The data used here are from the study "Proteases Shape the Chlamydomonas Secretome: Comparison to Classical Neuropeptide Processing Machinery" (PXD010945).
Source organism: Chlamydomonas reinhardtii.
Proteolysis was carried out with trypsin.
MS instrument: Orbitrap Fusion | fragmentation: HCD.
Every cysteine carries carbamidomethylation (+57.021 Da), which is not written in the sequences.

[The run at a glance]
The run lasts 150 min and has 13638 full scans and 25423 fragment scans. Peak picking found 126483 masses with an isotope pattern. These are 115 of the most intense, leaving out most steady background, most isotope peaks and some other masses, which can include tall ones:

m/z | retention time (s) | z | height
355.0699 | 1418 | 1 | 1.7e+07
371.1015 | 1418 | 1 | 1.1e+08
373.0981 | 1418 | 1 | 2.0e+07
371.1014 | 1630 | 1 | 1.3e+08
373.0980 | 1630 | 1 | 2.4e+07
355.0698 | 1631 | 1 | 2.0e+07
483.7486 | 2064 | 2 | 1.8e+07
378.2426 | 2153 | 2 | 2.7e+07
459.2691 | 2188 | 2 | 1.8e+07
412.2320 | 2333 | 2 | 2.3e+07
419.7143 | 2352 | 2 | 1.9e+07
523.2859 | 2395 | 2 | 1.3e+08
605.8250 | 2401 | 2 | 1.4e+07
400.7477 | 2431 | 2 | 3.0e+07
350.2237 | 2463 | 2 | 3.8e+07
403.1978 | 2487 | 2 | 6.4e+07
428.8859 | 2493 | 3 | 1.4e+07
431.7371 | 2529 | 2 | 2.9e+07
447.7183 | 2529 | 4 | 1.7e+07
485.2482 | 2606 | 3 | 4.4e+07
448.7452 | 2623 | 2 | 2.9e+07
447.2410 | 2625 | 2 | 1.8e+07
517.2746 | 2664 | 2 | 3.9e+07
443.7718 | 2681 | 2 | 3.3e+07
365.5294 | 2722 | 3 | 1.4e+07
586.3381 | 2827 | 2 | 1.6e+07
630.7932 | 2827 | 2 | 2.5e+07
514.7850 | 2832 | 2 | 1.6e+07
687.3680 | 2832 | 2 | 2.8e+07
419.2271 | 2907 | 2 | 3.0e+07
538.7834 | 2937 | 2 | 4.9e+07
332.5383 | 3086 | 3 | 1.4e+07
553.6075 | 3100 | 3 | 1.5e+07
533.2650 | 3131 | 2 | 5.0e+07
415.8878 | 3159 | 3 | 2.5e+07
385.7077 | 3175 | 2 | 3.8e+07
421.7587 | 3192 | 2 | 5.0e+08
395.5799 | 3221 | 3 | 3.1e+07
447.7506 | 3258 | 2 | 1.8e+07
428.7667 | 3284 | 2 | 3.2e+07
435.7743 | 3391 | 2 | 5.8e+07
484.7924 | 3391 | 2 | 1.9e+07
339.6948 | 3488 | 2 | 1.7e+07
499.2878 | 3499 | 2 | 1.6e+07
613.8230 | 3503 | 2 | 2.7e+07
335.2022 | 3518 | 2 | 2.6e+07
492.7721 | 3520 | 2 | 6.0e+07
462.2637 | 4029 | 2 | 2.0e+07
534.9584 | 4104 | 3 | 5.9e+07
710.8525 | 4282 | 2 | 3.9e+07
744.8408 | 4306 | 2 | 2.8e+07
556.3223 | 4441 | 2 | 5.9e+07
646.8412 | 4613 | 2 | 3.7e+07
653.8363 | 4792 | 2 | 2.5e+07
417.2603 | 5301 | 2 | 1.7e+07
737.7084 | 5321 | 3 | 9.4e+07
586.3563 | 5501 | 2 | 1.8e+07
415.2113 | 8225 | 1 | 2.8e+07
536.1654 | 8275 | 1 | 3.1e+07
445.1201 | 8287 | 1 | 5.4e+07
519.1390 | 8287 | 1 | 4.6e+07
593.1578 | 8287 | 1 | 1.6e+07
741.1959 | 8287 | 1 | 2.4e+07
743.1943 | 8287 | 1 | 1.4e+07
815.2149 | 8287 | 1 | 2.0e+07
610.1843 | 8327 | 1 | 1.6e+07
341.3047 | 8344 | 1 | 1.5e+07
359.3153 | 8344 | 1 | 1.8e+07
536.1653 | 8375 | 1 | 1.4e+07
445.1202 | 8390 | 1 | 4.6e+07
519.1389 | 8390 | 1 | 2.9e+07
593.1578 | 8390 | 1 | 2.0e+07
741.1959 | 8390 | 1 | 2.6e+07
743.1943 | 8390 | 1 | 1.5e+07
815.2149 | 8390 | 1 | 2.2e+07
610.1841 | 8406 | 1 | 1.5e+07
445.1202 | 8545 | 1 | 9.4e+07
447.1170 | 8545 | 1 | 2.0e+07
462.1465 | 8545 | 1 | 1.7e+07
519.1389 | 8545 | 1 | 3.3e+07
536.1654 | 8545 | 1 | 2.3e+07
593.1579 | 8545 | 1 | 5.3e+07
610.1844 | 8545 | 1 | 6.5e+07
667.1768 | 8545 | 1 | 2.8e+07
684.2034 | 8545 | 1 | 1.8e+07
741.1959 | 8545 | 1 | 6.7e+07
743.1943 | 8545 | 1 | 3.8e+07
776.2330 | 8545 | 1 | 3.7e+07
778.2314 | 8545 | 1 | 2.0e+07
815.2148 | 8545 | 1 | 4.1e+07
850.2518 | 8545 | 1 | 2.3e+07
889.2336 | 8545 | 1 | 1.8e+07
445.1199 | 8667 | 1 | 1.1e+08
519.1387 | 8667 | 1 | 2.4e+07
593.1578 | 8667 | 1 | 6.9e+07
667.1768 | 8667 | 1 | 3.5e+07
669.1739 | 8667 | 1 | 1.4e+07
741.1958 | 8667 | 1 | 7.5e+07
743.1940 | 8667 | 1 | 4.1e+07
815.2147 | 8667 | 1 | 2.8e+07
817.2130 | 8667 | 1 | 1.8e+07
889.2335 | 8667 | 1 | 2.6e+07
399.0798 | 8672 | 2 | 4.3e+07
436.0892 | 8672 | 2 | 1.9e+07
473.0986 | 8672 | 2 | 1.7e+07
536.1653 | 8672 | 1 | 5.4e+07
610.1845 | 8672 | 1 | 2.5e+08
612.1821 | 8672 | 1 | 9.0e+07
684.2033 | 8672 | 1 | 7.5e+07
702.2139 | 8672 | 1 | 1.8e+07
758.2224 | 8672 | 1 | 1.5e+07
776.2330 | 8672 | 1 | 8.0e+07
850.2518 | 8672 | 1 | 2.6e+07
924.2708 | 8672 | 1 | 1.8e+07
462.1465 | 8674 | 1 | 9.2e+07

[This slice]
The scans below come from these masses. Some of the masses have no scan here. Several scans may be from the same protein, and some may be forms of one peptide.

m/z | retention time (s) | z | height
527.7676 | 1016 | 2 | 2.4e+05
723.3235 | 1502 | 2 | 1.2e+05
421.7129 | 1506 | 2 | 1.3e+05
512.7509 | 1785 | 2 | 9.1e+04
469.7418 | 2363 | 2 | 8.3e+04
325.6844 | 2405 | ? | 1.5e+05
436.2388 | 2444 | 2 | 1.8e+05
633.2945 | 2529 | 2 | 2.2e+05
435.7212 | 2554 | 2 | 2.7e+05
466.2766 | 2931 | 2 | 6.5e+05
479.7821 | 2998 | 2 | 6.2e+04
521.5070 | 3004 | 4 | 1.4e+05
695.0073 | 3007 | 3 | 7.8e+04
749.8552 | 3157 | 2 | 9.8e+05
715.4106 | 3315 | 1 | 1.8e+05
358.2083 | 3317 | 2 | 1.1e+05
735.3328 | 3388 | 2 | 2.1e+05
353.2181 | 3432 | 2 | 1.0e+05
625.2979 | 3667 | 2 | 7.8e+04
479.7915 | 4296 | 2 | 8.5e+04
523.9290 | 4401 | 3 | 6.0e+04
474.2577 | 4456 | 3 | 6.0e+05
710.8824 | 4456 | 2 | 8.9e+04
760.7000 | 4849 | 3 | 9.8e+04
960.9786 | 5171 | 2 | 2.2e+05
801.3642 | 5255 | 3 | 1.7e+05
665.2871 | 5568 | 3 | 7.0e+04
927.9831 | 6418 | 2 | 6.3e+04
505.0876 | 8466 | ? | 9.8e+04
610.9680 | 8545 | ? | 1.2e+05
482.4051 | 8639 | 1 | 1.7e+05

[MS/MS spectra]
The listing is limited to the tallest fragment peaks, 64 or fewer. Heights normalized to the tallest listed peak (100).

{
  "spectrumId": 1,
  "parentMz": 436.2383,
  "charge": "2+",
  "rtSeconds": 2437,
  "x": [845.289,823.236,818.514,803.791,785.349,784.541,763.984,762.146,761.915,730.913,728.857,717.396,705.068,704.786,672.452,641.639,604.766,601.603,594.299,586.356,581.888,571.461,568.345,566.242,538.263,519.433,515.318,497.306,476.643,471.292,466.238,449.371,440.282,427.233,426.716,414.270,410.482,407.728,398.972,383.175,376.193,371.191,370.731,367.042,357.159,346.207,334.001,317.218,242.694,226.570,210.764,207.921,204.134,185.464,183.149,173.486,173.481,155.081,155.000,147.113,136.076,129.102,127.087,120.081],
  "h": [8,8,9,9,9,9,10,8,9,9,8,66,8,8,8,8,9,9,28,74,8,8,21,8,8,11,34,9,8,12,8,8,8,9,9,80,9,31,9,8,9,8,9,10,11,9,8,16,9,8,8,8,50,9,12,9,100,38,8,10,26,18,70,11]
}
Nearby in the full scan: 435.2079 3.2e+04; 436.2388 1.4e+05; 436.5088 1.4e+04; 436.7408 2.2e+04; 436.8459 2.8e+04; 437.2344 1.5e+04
What it could be: {"GPMATPIGK": "almost certain"}
Assigned peaks:
- y4, 414.270
- y6, 586.356
- a2, 127.087
- y7, 717.396
- y2, 204.134
- b2, 155.081
- y5, 515.318
- y8 2+, 407.728
- y6-H2O, 568.345
- y1-H2O, 129.102
- y3, 317.218
- b4, 357.159
- y1, 147.113
- p-H2O 2+, 427.233
- y5-H2O, 497.306

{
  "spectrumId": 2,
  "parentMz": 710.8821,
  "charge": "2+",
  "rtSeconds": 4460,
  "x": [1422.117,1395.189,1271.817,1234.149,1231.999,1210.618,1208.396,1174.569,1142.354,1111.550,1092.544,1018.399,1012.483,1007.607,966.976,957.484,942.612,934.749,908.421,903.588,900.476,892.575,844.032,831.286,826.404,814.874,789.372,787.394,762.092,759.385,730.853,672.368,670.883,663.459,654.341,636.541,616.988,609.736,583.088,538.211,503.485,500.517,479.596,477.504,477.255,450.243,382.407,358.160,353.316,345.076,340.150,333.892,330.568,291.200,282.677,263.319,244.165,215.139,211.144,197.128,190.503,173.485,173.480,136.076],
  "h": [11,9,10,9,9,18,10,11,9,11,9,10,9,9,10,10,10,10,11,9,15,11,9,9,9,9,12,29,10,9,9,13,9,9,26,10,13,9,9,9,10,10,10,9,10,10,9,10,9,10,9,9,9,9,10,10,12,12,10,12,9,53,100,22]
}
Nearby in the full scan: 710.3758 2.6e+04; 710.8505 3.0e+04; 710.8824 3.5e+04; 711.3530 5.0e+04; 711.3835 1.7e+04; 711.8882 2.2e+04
What it could be: {"IPVVWDEQHIGK": "highly likely"}
Assigned peaks:
- y11 2+, 654.341
- y10, 1210.618
- y9, 1111.550
- b2, 211.144
- y8, 1012.483
- y7, 826.404
Likely co-fragmented peptide: ELDYLDGAVSNPK (2+, m/z 710.85): y2 244.165, b3 358.160, y7 672.368, y8 787.394, y9 900.476

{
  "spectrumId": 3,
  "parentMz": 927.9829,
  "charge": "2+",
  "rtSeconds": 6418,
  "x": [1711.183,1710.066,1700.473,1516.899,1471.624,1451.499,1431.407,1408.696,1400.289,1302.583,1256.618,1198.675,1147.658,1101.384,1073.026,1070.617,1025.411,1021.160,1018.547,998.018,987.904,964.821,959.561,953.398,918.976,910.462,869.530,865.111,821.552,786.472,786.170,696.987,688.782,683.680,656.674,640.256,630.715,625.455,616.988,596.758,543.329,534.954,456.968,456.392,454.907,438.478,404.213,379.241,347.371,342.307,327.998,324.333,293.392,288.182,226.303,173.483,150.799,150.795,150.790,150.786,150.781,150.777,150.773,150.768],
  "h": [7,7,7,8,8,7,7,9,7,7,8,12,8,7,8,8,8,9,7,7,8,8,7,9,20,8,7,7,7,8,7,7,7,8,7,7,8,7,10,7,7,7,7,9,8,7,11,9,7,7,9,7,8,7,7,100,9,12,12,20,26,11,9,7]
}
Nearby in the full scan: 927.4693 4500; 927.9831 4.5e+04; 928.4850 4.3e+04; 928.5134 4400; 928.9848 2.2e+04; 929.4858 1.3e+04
What it could be: {"QEGDNIQNAVLGVIAEGK": "about even"}
Assigned peaks:
- p-H2O 2+, 918.976
- y12, 1198.675
- y4, 404.213
- b9-NH3, 953.398
- y8, 786.472
- y11, 1070.617
- b6-NH3, 640.256

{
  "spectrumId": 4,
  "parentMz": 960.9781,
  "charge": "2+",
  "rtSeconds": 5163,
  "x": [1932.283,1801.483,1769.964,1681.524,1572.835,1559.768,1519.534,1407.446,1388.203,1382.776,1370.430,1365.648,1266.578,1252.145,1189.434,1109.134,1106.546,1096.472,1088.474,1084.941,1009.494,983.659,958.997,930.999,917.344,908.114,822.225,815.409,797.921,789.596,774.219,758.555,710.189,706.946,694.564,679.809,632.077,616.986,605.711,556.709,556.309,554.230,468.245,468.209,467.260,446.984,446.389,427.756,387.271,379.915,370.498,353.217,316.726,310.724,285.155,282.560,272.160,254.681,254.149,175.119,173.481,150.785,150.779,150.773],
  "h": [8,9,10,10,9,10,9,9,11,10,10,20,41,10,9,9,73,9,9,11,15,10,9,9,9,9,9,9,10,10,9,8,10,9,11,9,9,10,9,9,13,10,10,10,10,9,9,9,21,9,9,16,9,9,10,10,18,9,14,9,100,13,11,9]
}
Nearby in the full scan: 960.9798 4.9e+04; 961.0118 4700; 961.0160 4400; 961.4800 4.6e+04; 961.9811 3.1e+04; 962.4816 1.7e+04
What it could be: {"GITVNAVCPGYADTDLVR": "highly likely"}
Assigned peaks:
- y10, 1106.546
- y11, 1266.578
- y3, 387.271
- y12, 1365.648
- b3, 272.160
- b4-H2O, 353.217
- y9, 1009.494
- b3-H2O, 254.149
- b6, 556.309
- b5-H2O, 467.260
- internal-VNA, 285.155
- b5-NH3, 468.245
- b8, 815.409
- y1, 175.119

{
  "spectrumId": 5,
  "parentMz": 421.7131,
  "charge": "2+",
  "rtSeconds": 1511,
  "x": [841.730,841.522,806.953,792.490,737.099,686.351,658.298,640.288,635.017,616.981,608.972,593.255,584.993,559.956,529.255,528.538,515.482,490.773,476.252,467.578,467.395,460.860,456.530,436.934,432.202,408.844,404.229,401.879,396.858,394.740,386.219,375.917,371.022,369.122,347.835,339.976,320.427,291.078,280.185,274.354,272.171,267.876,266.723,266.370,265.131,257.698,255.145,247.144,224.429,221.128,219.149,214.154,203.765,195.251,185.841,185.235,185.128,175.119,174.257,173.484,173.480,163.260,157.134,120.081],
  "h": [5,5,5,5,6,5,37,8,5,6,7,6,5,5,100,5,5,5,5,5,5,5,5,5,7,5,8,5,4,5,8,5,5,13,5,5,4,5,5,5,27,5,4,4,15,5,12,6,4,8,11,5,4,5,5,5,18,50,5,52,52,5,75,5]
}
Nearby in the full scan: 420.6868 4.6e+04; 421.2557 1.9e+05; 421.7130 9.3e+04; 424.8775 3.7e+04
What it could be: {"AIEPCPR": "almost certain"}
Assigned peaks:
- y4, 529.255
- a2, 157.134
- y1, 175.119
- y5, 658.298
- y2, 272.171
- b2, 185.128
- y4 2+, 265.131
- y2-NH3, 255.145
- y5-H2O, 640.288
- y3, 432.202

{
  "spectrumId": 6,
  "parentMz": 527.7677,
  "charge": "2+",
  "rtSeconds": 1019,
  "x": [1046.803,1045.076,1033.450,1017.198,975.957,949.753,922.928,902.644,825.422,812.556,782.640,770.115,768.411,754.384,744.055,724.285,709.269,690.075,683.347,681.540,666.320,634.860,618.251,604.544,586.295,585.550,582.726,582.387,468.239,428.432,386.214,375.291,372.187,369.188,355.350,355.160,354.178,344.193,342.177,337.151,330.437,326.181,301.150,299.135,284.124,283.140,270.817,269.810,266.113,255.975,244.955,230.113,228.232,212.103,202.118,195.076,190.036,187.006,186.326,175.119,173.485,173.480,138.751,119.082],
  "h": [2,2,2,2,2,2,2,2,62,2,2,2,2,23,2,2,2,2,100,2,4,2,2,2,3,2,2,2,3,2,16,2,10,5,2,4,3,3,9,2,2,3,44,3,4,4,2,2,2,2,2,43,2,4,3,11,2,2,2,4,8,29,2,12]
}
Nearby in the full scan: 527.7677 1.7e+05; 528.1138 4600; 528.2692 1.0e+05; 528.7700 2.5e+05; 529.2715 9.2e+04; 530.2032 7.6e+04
What it could be: {"TQAAPAEPNR": "almost certain"}
Assigned peaks:
- y6, 683.347
- y8, 825.422
- b3, 301.150
- b2, 230.113
- y7, 754.384
- y3, 386.214
- b4, 372.187
- y6 2+, 342.177
- y3-NH3, 369.188
- b3-NH3, 284.124
- y6-NH3, 666.320
- b2-H2O, 212.103
- b4-NH3, 355.160
- b3-H2O, 283.140
- y1, 175.119
- a4, 344.193
- b4-H2O, 354.178
- a2, 202.118
- y9-H2O 2+, 468.239
- y5, 586.295

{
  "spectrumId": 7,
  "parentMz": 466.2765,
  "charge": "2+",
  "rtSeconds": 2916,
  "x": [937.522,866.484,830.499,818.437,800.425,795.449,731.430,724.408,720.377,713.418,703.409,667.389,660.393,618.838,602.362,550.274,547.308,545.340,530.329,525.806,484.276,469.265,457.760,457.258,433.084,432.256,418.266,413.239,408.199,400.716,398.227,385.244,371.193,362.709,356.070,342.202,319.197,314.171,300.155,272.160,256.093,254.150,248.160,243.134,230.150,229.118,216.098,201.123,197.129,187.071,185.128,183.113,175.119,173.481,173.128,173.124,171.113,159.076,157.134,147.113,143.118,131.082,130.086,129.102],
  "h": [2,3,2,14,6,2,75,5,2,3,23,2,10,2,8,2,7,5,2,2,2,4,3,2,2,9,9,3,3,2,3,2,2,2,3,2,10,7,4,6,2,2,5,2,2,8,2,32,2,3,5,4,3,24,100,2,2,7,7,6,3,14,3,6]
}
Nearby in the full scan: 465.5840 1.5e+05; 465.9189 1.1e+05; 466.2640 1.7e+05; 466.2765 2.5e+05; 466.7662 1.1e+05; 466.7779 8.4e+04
What it could be: {"TVALEVATK": "almost certain"}
Assigned peaks:
- a2, 173.128
- y7, 731.430
- b2, 201.123
- y6, 660.393
- y3, 319.197
- y4, 418.266
- internal-EV, 229.118
- internal-AL-CO, 157.134
- y5, 547.308
- internal-ALE, 314.171
- y1-H2O, 129.102
- y1, 147.113
- b3, 272.160
- internal-AL, 185.128
- y2, 248.160
- b2-H2O, 183.113
- internal-EVA, 300.155
- internal-VALE, 413.239
- y1-NH3, 130.086
- y7-H2O, 713.418
- p-NH3 2+, 457.760
- internal-VA-CO, 143.118
- y8, 830.499
- internal-LE, 243.134
- y2-H2O, 230.150
- b3-H2O, 254.150
- internal-LEV, 342.202
- internal-VA, 171.113
- b4, 385.244

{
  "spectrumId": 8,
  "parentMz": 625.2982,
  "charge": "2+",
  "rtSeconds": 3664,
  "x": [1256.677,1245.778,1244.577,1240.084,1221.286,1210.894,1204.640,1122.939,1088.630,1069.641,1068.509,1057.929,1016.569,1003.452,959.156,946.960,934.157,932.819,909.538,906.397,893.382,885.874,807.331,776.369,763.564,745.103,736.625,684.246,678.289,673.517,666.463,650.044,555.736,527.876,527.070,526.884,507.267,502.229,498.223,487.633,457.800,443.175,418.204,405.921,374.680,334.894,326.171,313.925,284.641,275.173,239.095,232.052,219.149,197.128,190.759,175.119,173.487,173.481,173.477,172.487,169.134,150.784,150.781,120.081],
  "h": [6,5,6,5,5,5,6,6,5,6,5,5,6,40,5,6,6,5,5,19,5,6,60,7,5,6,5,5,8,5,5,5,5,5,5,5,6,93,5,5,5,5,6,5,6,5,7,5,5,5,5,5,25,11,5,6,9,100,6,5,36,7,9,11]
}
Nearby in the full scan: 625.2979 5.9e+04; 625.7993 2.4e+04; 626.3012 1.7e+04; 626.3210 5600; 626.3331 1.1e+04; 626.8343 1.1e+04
What it could be: {"FVPVEEMQDR": "almost certain"}
Assigned peaks:
- y8 2+, 502.229
- y6, 807.331
- y8, 1003.452
- a2, 219.149
- y7, 906.397
- immonium F, 120.081
- y5, 678.289
- internal-PVE, 326.171
- y1, 175.119
- y3, 418.204

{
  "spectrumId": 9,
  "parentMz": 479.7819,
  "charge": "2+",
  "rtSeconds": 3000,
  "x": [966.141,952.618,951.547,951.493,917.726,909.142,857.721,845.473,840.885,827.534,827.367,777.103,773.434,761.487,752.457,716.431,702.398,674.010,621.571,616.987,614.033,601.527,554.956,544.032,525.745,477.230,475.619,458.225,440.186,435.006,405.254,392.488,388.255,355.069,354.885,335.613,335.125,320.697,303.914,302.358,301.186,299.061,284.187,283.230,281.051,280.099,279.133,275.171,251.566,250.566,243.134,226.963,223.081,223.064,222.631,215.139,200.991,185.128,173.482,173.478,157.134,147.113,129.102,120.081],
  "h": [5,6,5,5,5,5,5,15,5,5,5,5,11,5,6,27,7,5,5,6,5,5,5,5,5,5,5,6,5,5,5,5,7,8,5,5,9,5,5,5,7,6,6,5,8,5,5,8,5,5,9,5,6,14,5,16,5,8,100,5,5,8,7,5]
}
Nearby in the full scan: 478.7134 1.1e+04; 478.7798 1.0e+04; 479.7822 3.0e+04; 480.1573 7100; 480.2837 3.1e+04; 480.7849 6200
What it could be: {"LENTLLQK": "almost certain"}
Assigned peaks:
- y6, 716.431
- a2, 215.139
- y7, 845.473
- b2, 243.134
- y1, 147.113
- y2, 275.171
- y3, 388.255
- y1-H2O, 129.102
- b4, 458.225

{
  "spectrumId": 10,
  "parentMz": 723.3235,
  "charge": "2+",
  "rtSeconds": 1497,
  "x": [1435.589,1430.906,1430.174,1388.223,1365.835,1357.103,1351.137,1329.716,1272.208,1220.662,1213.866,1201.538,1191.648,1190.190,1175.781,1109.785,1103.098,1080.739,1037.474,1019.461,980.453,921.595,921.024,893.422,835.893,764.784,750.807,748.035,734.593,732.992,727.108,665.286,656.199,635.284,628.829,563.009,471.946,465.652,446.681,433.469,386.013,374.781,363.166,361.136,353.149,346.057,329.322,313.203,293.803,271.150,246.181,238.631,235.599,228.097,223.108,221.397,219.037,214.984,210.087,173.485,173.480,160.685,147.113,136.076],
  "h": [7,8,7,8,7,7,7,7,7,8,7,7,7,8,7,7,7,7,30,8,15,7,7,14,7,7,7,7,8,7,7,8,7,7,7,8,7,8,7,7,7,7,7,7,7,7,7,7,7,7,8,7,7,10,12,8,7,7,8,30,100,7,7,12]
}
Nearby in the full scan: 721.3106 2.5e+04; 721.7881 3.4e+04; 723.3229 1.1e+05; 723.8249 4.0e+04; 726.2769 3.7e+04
What it could be: {"ASSYGSGTESTGDVK": "highly likely"}
Assigned peaks:
- y11, 1037.474
- y10, 980.453
- y9, 893.422
- immonium Y, 136.076
- b3-H2O, 228.097
- y11-H2O, 1019.461
- y2, 246.181
- y13-H2O 2+, 635.284
- y1, 147.113

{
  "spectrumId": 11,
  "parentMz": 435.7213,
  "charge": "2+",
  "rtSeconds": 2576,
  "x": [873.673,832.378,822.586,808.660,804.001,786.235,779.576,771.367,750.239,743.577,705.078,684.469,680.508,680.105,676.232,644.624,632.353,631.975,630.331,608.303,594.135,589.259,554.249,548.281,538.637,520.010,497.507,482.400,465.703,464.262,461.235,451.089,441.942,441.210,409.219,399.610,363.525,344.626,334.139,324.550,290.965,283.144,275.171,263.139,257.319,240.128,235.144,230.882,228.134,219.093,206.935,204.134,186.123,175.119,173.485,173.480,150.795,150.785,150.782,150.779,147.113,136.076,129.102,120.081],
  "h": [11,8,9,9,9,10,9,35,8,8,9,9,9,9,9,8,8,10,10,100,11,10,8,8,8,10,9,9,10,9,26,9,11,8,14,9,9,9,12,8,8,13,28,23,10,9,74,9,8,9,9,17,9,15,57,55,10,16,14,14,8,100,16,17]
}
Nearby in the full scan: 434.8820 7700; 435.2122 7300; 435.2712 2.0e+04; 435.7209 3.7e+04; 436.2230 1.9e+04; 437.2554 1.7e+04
What it could be: {"VYFGEAGK": "almost certain"}
Assigned peaks:
- y6, 608.303
- immonium Y, 136.076
- a2, 235.144
- y7, 771.367
- y3, 275.171
- y5, 461.235
- b2, 263.139
- immonium F, 120.081
- y2, 204.134
- y1-H2O, 129.102
- internal-FGE, 334.139
- y2-H2O, 186.123
- y1, 147.113

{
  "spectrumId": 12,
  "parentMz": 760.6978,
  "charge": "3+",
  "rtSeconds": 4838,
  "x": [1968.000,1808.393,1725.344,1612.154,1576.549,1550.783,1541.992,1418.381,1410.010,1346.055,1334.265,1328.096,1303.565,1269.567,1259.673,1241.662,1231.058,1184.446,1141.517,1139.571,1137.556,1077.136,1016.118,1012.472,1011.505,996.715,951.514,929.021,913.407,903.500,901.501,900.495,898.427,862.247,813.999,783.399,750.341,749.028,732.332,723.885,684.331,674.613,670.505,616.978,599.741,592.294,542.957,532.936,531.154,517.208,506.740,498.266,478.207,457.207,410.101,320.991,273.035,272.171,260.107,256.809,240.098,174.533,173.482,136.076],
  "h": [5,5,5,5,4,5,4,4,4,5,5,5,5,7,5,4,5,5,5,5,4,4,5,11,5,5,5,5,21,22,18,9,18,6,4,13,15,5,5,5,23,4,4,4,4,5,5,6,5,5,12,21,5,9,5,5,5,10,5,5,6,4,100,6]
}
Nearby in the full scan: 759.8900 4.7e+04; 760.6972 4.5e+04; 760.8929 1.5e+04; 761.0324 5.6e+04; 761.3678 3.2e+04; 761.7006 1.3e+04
What it could be: {"HPEADSLYVEQIDVGEPEPR": "almost certain"}
Assigned peaks:
- y6, 684.331
- y4, 498.266
- b8, 913.407
- y8, 898.427
- b7, 750.341
- y7, 783.399
- b9 2+, 506.740
- b9, 1012.472
- y2, 272.171
- b8 2+, 457.207
- b11, 1269.567
- immonium Y, 136.076
- b10, 1141.517
- y10, 1139.571
- b7-H2O, 732.332
- y9, 1011.505

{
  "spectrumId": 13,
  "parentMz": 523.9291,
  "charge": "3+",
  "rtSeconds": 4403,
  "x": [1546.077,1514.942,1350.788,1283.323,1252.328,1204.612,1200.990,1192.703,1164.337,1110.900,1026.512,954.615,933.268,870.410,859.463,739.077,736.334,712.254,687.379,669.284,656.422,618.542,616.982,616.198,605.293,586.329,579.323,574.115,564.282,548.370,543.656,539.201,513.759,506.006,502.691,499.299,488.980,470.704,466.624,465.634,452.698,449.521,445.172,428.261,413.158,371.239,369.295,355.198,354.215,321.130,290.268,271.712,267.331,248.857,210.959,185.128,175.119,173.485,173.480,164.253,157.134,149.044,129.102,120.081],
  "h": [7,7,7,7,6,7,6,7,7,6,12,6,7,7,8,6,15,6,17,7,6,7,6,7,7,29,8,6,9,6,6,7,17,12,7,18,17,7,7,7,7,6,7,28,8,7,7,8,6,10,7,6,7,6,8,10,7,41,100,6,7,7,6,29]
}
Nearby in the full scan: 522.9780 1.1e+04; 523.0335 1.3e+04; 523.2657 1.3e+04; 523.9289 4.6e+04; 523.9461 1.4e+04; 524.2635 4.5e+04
What it could be: {"FKDDVMFTSAGPVR": "almost certain"}
Assigned peaks:
- immonium F, 120.081
- y6, 586.329
- y4, 428.261
- y5, 499.299
- y7, 687.379
- b6, 736.334
- b5, 605.293
- y3, 371.239
- y1, 175.119
- y3-NH3, 354.215

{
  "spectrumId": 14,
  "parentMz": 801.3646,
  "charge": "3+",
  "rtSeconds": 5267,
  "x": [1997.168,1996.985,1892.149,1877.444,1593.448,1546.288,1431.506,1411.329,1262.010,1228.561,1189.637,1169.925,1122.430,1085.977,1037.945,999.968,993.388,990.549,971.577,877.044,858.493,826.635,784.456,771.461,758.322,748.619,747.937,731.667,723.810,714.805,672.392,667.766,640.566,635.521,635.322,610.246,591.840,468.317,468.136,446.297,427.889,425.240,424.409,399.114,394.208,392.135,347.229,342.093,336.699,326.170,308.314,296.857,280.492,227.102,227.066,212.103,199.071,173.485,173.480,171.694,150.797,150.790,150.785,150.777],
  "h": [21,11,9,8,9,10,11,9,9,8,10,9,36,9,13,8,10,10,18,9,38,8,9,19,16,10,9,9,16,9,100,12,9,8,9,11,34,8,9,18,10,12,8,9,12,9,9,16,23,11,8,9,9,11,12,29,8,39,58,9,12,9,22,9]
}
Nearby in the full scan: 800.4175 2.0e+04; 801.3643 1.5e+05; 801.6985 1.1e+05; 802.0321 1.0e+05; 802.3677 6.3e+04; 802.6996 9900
What it could be: no peptide assigned

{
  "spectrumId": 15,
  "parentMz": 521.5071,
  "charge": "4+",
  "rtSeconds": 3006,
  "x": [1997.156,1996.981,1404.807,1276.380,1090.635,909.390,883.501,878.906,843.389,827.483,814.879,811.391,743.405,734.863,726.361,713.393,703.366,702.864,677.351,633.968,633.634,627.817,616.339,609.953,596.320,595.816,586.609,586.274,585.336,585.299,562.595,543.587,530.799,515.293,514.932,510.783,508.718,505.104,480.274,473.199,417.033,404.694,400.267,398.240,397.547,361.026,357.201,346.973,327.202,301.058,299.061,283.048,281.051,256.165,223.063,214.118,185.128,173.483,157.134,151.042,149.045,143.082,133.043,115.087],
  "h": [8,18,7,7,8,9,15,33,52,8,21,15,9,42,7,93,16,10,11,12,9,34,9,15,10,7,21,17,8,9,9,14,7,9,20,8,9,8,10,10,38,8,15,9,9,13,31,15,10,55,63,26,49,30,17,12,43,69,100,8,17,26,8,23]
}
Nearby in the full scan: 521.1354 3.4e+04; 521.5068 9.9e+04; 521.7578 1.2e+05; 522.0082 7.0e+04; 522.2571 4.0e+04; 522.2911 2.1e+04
What it could be: {"ALAAAGCDVSM[Oxidation]HGLPTDRPK": "almost certain"}
Assigned peaks:
- a2, 157.134
- y6, 713.393
- y15 2+, 843.389
- b2, 185.128
- y13 2+, 734.863
- y11 2+, 627.817
- y16 2+, 878.906
- y6 2+, 357.201
- b3, 256.165
- internal-AA, 143.082
- internal-AA-CO, 115.087
- y16 3+ iso1, 586.609
- y14 2+, 814.879
- y16 3+, 586.274
- y13-CH4SO 2+ iso1, 703.366
- y8, 883.501
- y3, 400.267
- y17 3+, 609.953
- y15-CH4SO 2+, 811.391
- y14 3+, 543.587
- y18 3+ iso1, 633.968
- internal-AAA, 214.118
- y12 2+, 677.351
- b4, 327.202
- y11-CH4SO 2+ iso1, 596.320
- y13-CH4SO 2+, 702.864
- y18 3+, 633.634
- y15 3+, 562.595
- b5, 398.240
- y4, 515.293
- y5, 616.339
- y9 2+, 510.783
- immonium C(cam), 133.043
- y11-CH4SO 2+, 595.816

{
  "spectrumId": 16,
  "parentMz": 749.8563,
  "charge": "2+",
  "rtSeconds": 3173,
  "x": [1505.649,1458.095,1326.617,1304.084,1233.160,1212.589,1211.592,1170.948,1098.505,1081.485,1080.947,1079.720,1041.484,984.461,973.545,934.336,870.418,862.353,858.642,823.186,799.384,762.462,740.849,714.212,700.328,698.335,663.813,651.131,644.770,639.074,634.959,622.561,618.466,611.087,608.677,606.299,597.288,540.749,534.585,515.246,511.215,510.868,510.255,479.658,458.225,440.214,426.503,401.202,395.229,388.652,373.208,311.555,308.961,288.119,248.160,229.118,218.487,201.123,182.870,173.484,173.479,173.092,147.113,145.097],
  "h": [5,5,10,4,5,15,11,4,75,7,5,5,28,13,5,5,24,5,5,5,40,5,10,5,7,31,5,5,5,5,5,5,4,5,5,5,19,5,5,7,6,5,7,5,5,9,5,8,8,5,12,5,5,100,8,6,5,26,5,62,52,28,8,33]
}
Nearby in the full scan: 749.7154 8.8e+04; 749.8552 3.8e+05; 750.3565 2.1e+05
What it could be: {"TADLGGNATTSDFTK": "almost certain"}
Assigned peaks:
- b3, 288.119
- y11, 1098.505
- y7, 799.384
- a2, 145.097
- y6, 698.335
- y10, 1041.484
- b2, 173.092
- internal-DL-CO, 201.123
- y8, 870.418
- y5, 597.288
- y12 iso1, 1212.589
- y9, 984.461
- a4, 373.208
- y12, 1211.592
- p-H2O 2+, 740.849
- y13, 1326.617
- b5-H2O, 440.214
- y2, 248.160
- b4, 401.202
- y3, 395.229
- y1, 147.113
- y4, 510.255
- b6, 515.246
- b8, 700.328
- y11-NH3, 1081.485
- internal-DL, 229.118
- b5, 458.225
- y11-H2O 2+, 540.749
- y13 2+, 663.813
- y12 2+, 606.299

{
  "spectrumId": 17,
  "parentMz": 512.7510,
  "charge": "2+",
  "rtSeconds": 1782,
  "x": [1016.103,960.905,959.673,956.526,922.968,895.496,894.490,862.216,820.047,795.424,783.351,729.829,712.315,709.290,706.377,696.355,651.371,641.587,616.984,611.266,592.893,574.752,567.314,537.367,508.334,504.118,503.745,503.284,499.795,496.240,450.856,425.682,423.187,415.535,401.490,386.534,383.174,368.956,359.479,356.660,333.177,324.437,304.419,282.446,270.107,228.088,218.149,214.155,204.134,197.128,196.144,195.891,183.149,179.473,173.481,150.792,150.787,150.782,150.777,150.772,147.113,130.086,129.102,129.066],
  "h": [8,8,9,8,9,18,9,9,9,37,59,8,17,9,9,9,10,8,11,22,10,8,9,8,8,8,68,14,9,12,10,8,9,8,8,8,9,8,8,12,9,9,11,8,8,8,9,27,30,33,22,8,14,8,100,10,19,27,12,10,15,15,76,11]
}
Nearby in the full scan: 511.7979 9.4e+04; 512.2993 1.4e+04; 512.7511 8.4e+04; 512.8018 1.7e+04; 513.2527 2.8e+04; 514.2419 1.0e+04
What it could be: {"QIATDYEGK": "almost certain"}
Assigned peaks:
- y1-H2O, 129.102
- p-H2O 2+, 503.745
- y7, 783.351
- y2, 204.134
- a2, 214.155
- y5, 611.266
- y6, 712.315
- y1, 147.113
- y1-NH3, 130.086
- y4, 496.240
- y6 2+, 356.660
- y7-H2O 2+, 383.174
- y3, 333.177
Likely co-fragmented peptide: KVVEYSVAK (2+, m/z 511.80): y2 218.149, y5 567.314, y6 696.355, b6 706.377, y7 795.424, y8 894.490

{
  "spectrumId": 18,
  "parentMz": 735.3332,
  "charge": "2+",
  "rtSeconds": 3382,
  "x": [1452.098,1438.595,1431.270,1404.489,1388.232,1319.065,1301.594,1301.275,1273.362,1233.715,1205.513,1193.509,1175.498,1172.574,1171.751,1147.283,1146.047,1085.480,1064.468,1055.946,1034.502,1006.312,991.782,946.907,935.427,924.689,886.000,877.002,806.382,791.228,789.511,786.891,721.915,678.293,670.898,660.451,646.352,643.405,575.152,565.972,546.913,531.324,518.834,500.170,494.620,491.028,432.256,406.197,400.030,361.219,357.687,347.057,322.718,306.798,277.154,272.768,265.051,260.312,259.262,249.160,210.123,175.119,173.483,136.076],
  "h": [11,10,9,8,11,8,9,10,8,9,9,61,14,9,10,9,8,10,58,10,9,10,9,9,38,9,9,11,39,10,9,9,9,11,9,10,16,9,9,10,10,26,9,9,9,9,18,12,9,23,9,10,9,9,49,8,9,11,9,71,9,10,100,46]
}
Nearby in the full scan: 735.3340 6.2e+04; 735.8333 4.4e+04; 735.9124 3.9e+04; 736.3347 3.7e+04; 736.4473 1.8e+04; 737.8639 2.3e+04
What it could be: {"YLEEECDVASVR": "almost certain"}
Assigned peaks:
- a2, 249.160
- y10, 1193.509
- y9, 1064.468
- b2, 277.154
- immonium Y, 136.076
- y7, 806.382
- y8, 935.427
- y5, 531.324
- y3, 361.219
- y4, 432.256
- y6, 646.352
- y10-H2O, 1175.498
- b3, 406.197
- y1, 175.119

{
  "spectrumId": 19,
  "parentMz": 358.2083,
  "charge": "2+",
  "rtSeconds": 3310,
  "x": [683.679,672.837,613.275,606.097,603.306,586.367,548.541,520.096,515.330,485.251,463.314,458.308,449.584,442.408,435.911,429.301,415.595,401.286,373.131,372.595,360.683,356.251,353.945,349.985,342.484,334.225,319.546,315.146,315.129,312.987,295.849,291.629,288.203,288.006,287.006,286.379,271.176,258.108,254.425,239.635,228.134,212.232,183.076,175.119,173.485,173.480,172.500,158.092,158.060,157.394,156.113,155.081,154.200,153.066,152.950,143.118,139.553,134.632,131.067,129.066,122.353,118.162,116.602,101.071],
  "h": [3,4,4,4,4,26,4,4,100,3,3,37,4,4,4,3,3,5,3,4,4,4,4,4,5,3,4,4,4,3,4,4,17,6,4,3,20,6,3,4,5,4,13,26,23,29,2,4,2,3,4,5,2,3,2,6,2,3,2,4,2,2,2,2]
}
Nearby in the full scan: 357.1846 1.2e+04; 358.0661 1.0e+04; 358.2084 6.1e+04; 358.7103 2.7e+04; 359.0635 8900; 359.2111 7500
What it could be: {"[Acetyl]-SAGGILR": "almost certain"}
Assigned peaks:
- y5, 515.330
- y4, 458.308
- y1, 175.119
- y6, 586.367
- y2-NH3, 271.176
- y2, 288.203
- b2-H2O, 183.076
- b3, 258.108
- internal-GGI, 228.134
- y3, 401.286
- b4, 315.129
- y1-NH3, 158.092
- internal-AG, 129.066
- internal-AG-CO, 101.071

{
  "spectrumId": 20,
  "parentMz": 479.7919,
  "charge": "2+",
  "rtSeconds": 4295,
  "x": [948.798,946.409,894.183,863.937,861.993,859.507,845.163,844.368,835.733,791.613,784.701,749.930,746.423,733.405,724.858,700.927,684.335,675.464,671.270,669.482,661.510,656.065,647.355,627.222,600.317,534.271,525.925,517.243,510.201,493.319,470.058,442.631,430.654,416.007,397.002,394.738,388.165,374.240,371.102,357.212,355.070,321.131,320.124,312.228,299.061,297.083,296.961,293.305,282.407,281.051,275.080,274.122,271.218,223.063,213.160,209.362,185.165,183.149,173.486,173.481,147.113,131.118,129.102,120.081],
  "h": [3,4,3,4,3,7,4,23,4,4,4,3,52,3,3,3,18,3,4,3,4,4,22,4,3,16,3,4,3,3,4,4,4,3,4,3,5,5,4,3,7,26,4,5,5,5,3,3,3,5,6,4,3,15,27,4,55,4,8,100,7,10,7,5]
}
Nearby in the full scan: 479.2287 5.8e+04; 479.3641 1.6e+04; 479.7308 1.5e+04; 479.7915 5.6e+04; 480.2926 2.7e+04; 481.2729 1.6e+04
What it could be: {"VIVLCNLK": "almost certain"}
Assigned peaks:
- a2, 185.165
- y6, 746.423
- b2, 213.160
- y5, 647.355
- y4, 534.271
- y7, 859.507
- y1, 147.113
- y1-H2O, 129.102
- internal-LCN, 388.165
- y3, 374.240
- b3, 312.228
- y4-NH3, 517.243
- y3-NH3, 357.212

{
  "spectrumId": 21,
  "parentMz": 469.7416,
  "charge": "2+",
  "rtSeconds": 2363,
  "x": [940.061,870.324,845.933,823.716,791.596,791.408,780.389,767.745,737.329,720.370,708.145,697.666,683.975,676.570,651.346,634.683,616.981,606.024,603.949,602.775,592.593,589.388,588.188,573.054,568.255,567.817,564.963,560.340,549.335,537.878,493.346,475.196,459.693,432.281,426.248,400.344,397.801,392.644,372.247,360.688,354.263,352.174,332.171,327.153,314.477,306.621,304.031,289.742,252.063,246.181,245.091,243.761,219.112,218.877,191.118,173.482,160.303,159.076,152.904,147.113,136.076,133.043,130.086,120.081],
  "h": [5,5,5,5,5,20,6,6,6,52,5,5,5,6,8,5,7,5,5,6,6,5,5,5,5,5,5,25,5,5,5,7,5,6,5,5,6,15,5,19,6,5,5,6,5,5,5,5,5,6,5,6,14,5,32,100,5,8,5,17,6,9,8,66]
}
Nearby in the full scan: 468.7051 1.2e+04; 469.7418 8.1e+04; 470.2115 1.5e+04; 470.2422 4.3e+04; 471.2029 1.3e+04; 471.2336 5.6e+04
What it could be: {"FACGASVVK": "almost certain"}
Assigned peaks:
- immonium F, 120.081
- y7, 720.370
- a2, 191.118
- y6, 560.340
- y8, 791.408
- y7 2+, 360.688
- y1, 147.113
- b2, 219.112
- immonium C(cam), 133.043
- y1-NH3, 130.086
- internal-AS, 159.076
- y4, 432.281
- y2, 246.181
- y7-NH3 2+, 352.174

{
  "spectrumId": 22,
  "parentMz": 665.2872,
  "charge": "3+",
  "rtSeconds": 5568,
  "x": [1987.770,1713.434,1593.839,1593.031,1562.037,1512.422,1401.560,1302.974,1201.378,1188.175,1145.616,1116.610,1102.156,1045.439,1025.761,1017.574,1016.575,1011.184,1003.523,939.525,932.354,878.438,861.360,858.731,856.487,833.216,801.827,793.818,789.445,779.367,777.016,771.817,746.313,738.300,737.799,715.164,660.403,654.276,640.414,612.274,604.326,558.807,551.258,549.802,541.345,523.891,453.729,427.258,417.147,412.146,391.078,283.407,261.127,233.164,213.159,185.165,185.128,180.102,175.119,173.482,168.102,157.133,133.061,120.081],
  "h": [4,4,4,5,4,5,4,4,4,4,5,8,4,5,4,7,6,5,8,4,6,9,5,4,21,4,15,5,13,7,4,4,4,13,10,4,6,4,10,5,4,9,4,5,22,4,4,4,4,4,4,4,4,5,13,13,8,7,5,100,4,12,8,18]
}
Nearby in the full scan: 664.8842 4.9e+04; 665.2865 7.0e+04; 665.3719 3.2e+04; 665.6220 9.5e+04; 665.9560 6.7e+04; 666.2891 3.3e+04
What it could be: no reliable match
A peptide near this m/z would explain some peaks: LVLM[Oxidation]TDVPGVLR (2+, m/z 664.88): y1 175.119, b2 213.159, y5 541.345, y6 640.414, y8 856.487, y9 1003.523, y10 1116.610

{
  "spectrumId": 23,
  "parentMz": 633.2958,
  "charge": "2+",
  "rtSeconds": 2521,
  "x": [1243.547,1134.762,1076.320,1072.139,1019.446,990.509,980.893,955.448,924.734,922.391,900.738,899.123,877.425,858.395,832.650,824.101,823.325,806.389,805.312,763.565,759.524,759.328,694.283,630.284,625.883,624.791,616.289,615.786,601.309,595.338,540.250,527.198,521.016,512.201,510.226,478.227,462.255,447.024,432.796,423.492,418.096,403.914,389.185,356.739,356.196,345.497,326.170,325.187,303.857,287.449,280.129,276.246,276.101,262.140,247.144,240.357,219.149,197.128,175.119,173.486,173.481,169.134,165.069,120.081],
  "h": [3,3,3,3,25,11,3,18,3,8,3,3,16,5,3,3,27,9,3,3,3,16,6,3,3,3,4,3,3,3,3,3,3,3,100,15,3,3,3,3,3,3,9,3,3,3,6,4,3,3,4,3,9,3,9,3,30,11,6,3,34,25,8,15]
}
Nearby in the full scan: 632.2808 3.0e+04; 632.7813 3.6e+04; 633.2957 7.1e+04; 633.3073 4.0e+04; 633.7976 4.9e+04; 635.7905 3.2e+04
Against scan 8, this peptide measures about 16.00 Da heavier. Shared peaks include that scan's y1. Moved by the same mass, divided by the ion's charge: scan 8's y5 to 694.283, y6 to 823.325, y7 to 922.391, y8 to 1019.446, y8 2+ to 510.226.
What it could be: {"FVPVEEM[Oxidation]QDR": "almost certain"}
Assigned peaks:
- y8 2+, 510.226
- a2, 219.149
- y6, 823.325
- internal-VP-CO, 169.134
- y8, 1019.446
- y8-CH4SO, 955.448
- y6-CH4SO, 759.328
- immonium F, 120.081
- y8-CH4SO 2+, 478.227
- internal-VP, 197.128
- internal-M[Oxidation]Q, 276.101
- b2, 247.144
- y7, 922.391
- y5, 694.283
- internal-PVE, 326.170
- y1, 175.119
- y7-CH4SO, 858.395
- y5-CH4SO, 630.284
- y6-H2O, 805.312

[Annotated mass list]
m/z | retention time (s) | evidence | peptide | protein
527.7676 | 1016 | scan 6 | TQAAPAEPNR | tRNA-binding domain-containing protein (A0A2K3E7P6)
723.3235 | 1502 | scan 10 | ASSYGSGTESTGDVK | Hypoxanthine phosphoribosyltransferase (A8IR93)
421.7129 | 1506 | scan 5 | AIEPCPR | Hypoxanthine phosphoribosyltransferase (A8IR93)
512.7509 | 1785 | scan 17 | QIATDYEGK | Hypoxanthine phosphoribosyltransferase (A8IR93)
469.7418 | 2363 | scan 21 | FACGASVVK | SUI1 domain-containing protein (A0A2K3DLH8)
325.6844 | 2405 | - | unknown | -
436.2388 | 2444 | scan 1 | GPMATPIGK | Isopropylmalate dehydrogenase-like domain-containing protein (A0A2K3E3Z0)
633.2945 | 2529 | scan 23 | FVPVEEM[Oxidation]QDR | tRNA-binding domain-containing protein (A0A2K3E7P6)
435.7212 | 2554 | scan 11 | VYFGEAGK | tRNA-binding domain-containing protein (A0A2K3E7P6)
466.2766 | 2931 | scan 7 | TVALEVATK | 3-oxoacyl-[acyl-carrier-protein] reductase (A8JDL8)
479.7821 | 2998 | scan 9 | LENTLLQK | a variant or close relative of Uncharacterized protein (A8JFM9)
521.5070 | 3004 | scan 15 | ALAAAGCDVSM[Oxidation]HGLPTDRPK | 3-oxoacyl-[acyl-carrier-protein] reductase (A8JDL8)
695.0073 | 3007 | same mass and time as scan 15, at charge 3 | ALAAAGCDVSM[Oxidation]HGLPTDRPK | 3-oxoacyl-[acyl-carrier-protein] reductase (A8JDL8)
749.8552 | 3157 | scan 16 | TADLGGNATTSDFTK | Isopropylmalate dehydrogenase-like domain-containing protein (A0A2K3E3Z0)
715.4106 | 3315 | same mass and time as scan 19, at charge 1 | [Acetyl]-SAGGILR | 3-oxoacyl-[acyl-carrier-protein] reductase (A8JDL8)
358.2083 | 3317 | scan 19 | [Acetyl]-SAGGILR | 3-oxoacyl-[acyl-carrier-protein] reductase (A8JDL8)
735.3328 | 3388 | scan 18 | YLEEECDVASVR | Hypoxanthine phosphoribosyltransferase (A8IR93)
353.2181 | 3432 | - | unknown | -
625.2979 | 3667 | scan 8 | FVPVEEMQDR | tRNA-binding domain-containing protein (A0A2K3E7P6)
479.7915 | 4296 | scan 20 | VIVLCNLK | tRNA-binding domain-containing protein (A0A2K3E7P6)
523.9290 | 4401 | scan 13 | FKDDVMFTSAGPVR | tRNA-binding domain-containing protein (A0A2K3E7P6)
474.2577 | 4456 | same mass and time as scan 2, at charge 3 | IPVVWDEQHIGK | Isopropylmalate dehydrogenase-like domain-containing protein (A0A2K3E3Z0)
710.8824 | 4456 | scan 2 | IPVVWDEQHIGK | Isopropylmalate dehydrogenase-like domain-containing protein (A0A2K3E3Z0)
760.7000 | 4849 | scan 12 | HPEADSLYVEQIDVGEPEPR | tRNA-binding domain-containing protein (A0A2K3E7P6)
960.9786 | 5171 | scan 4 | GITVNAVCPGYADTDLVR | 3-oxoacyl-[acyl-carrier-protein] reductase (A8JDL8)
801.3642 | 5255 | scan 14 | unknown | -
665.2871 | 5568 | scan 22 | unknown | -
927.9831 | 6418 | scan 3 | QEGDNIQNAVLGVIAEGK (uncertain) | Isopropylmalate dehydrogenase-like domain-containing protein (A0A2K3E3Z0), if the peptide is right
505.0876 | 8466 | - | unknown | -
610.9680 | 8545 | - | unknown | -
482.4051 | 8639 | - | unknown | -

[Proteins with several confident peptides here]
- Scans 1, 2 and 16: 3 peptides of Isopropylmalate dehydrogenase-like domain-containing protein (CHLRE_02g143250v5, A0A2K3E3Z0). These scans cover residues 37-48, 75-83 and 320-334 of its 341 residues. Scan 3 may belong here too.
- Scans 4, 7, 15 and 19: 4 peptides of 3-oxoacyl-[acyl-carrier-protein] reductase (CHLRE_12g495850v5, A8JDL8). These scans cover residues 2-8, 28-47 and 174-200 of its 266 residues.
- Scans 5, 10, 17 and 18: 4 peptides of Hypoxanthine phosphoribosyltransferase (CHLRE_17g708100v5, A8IR93). These scans cover residues 53-61, 82-88, 97-111 and 145-156 of its 228 residues.
- Scans 6, 8, 11, 12, 13, 20 and 23: 6 peptides of tRNA-binding domain-containing protein (CHLRE_01g046652v5, A0A2K3E7P6). These scans cover residues 101-120, 129-138, 140-147, 186-203 and 227-240 of its 250 residues.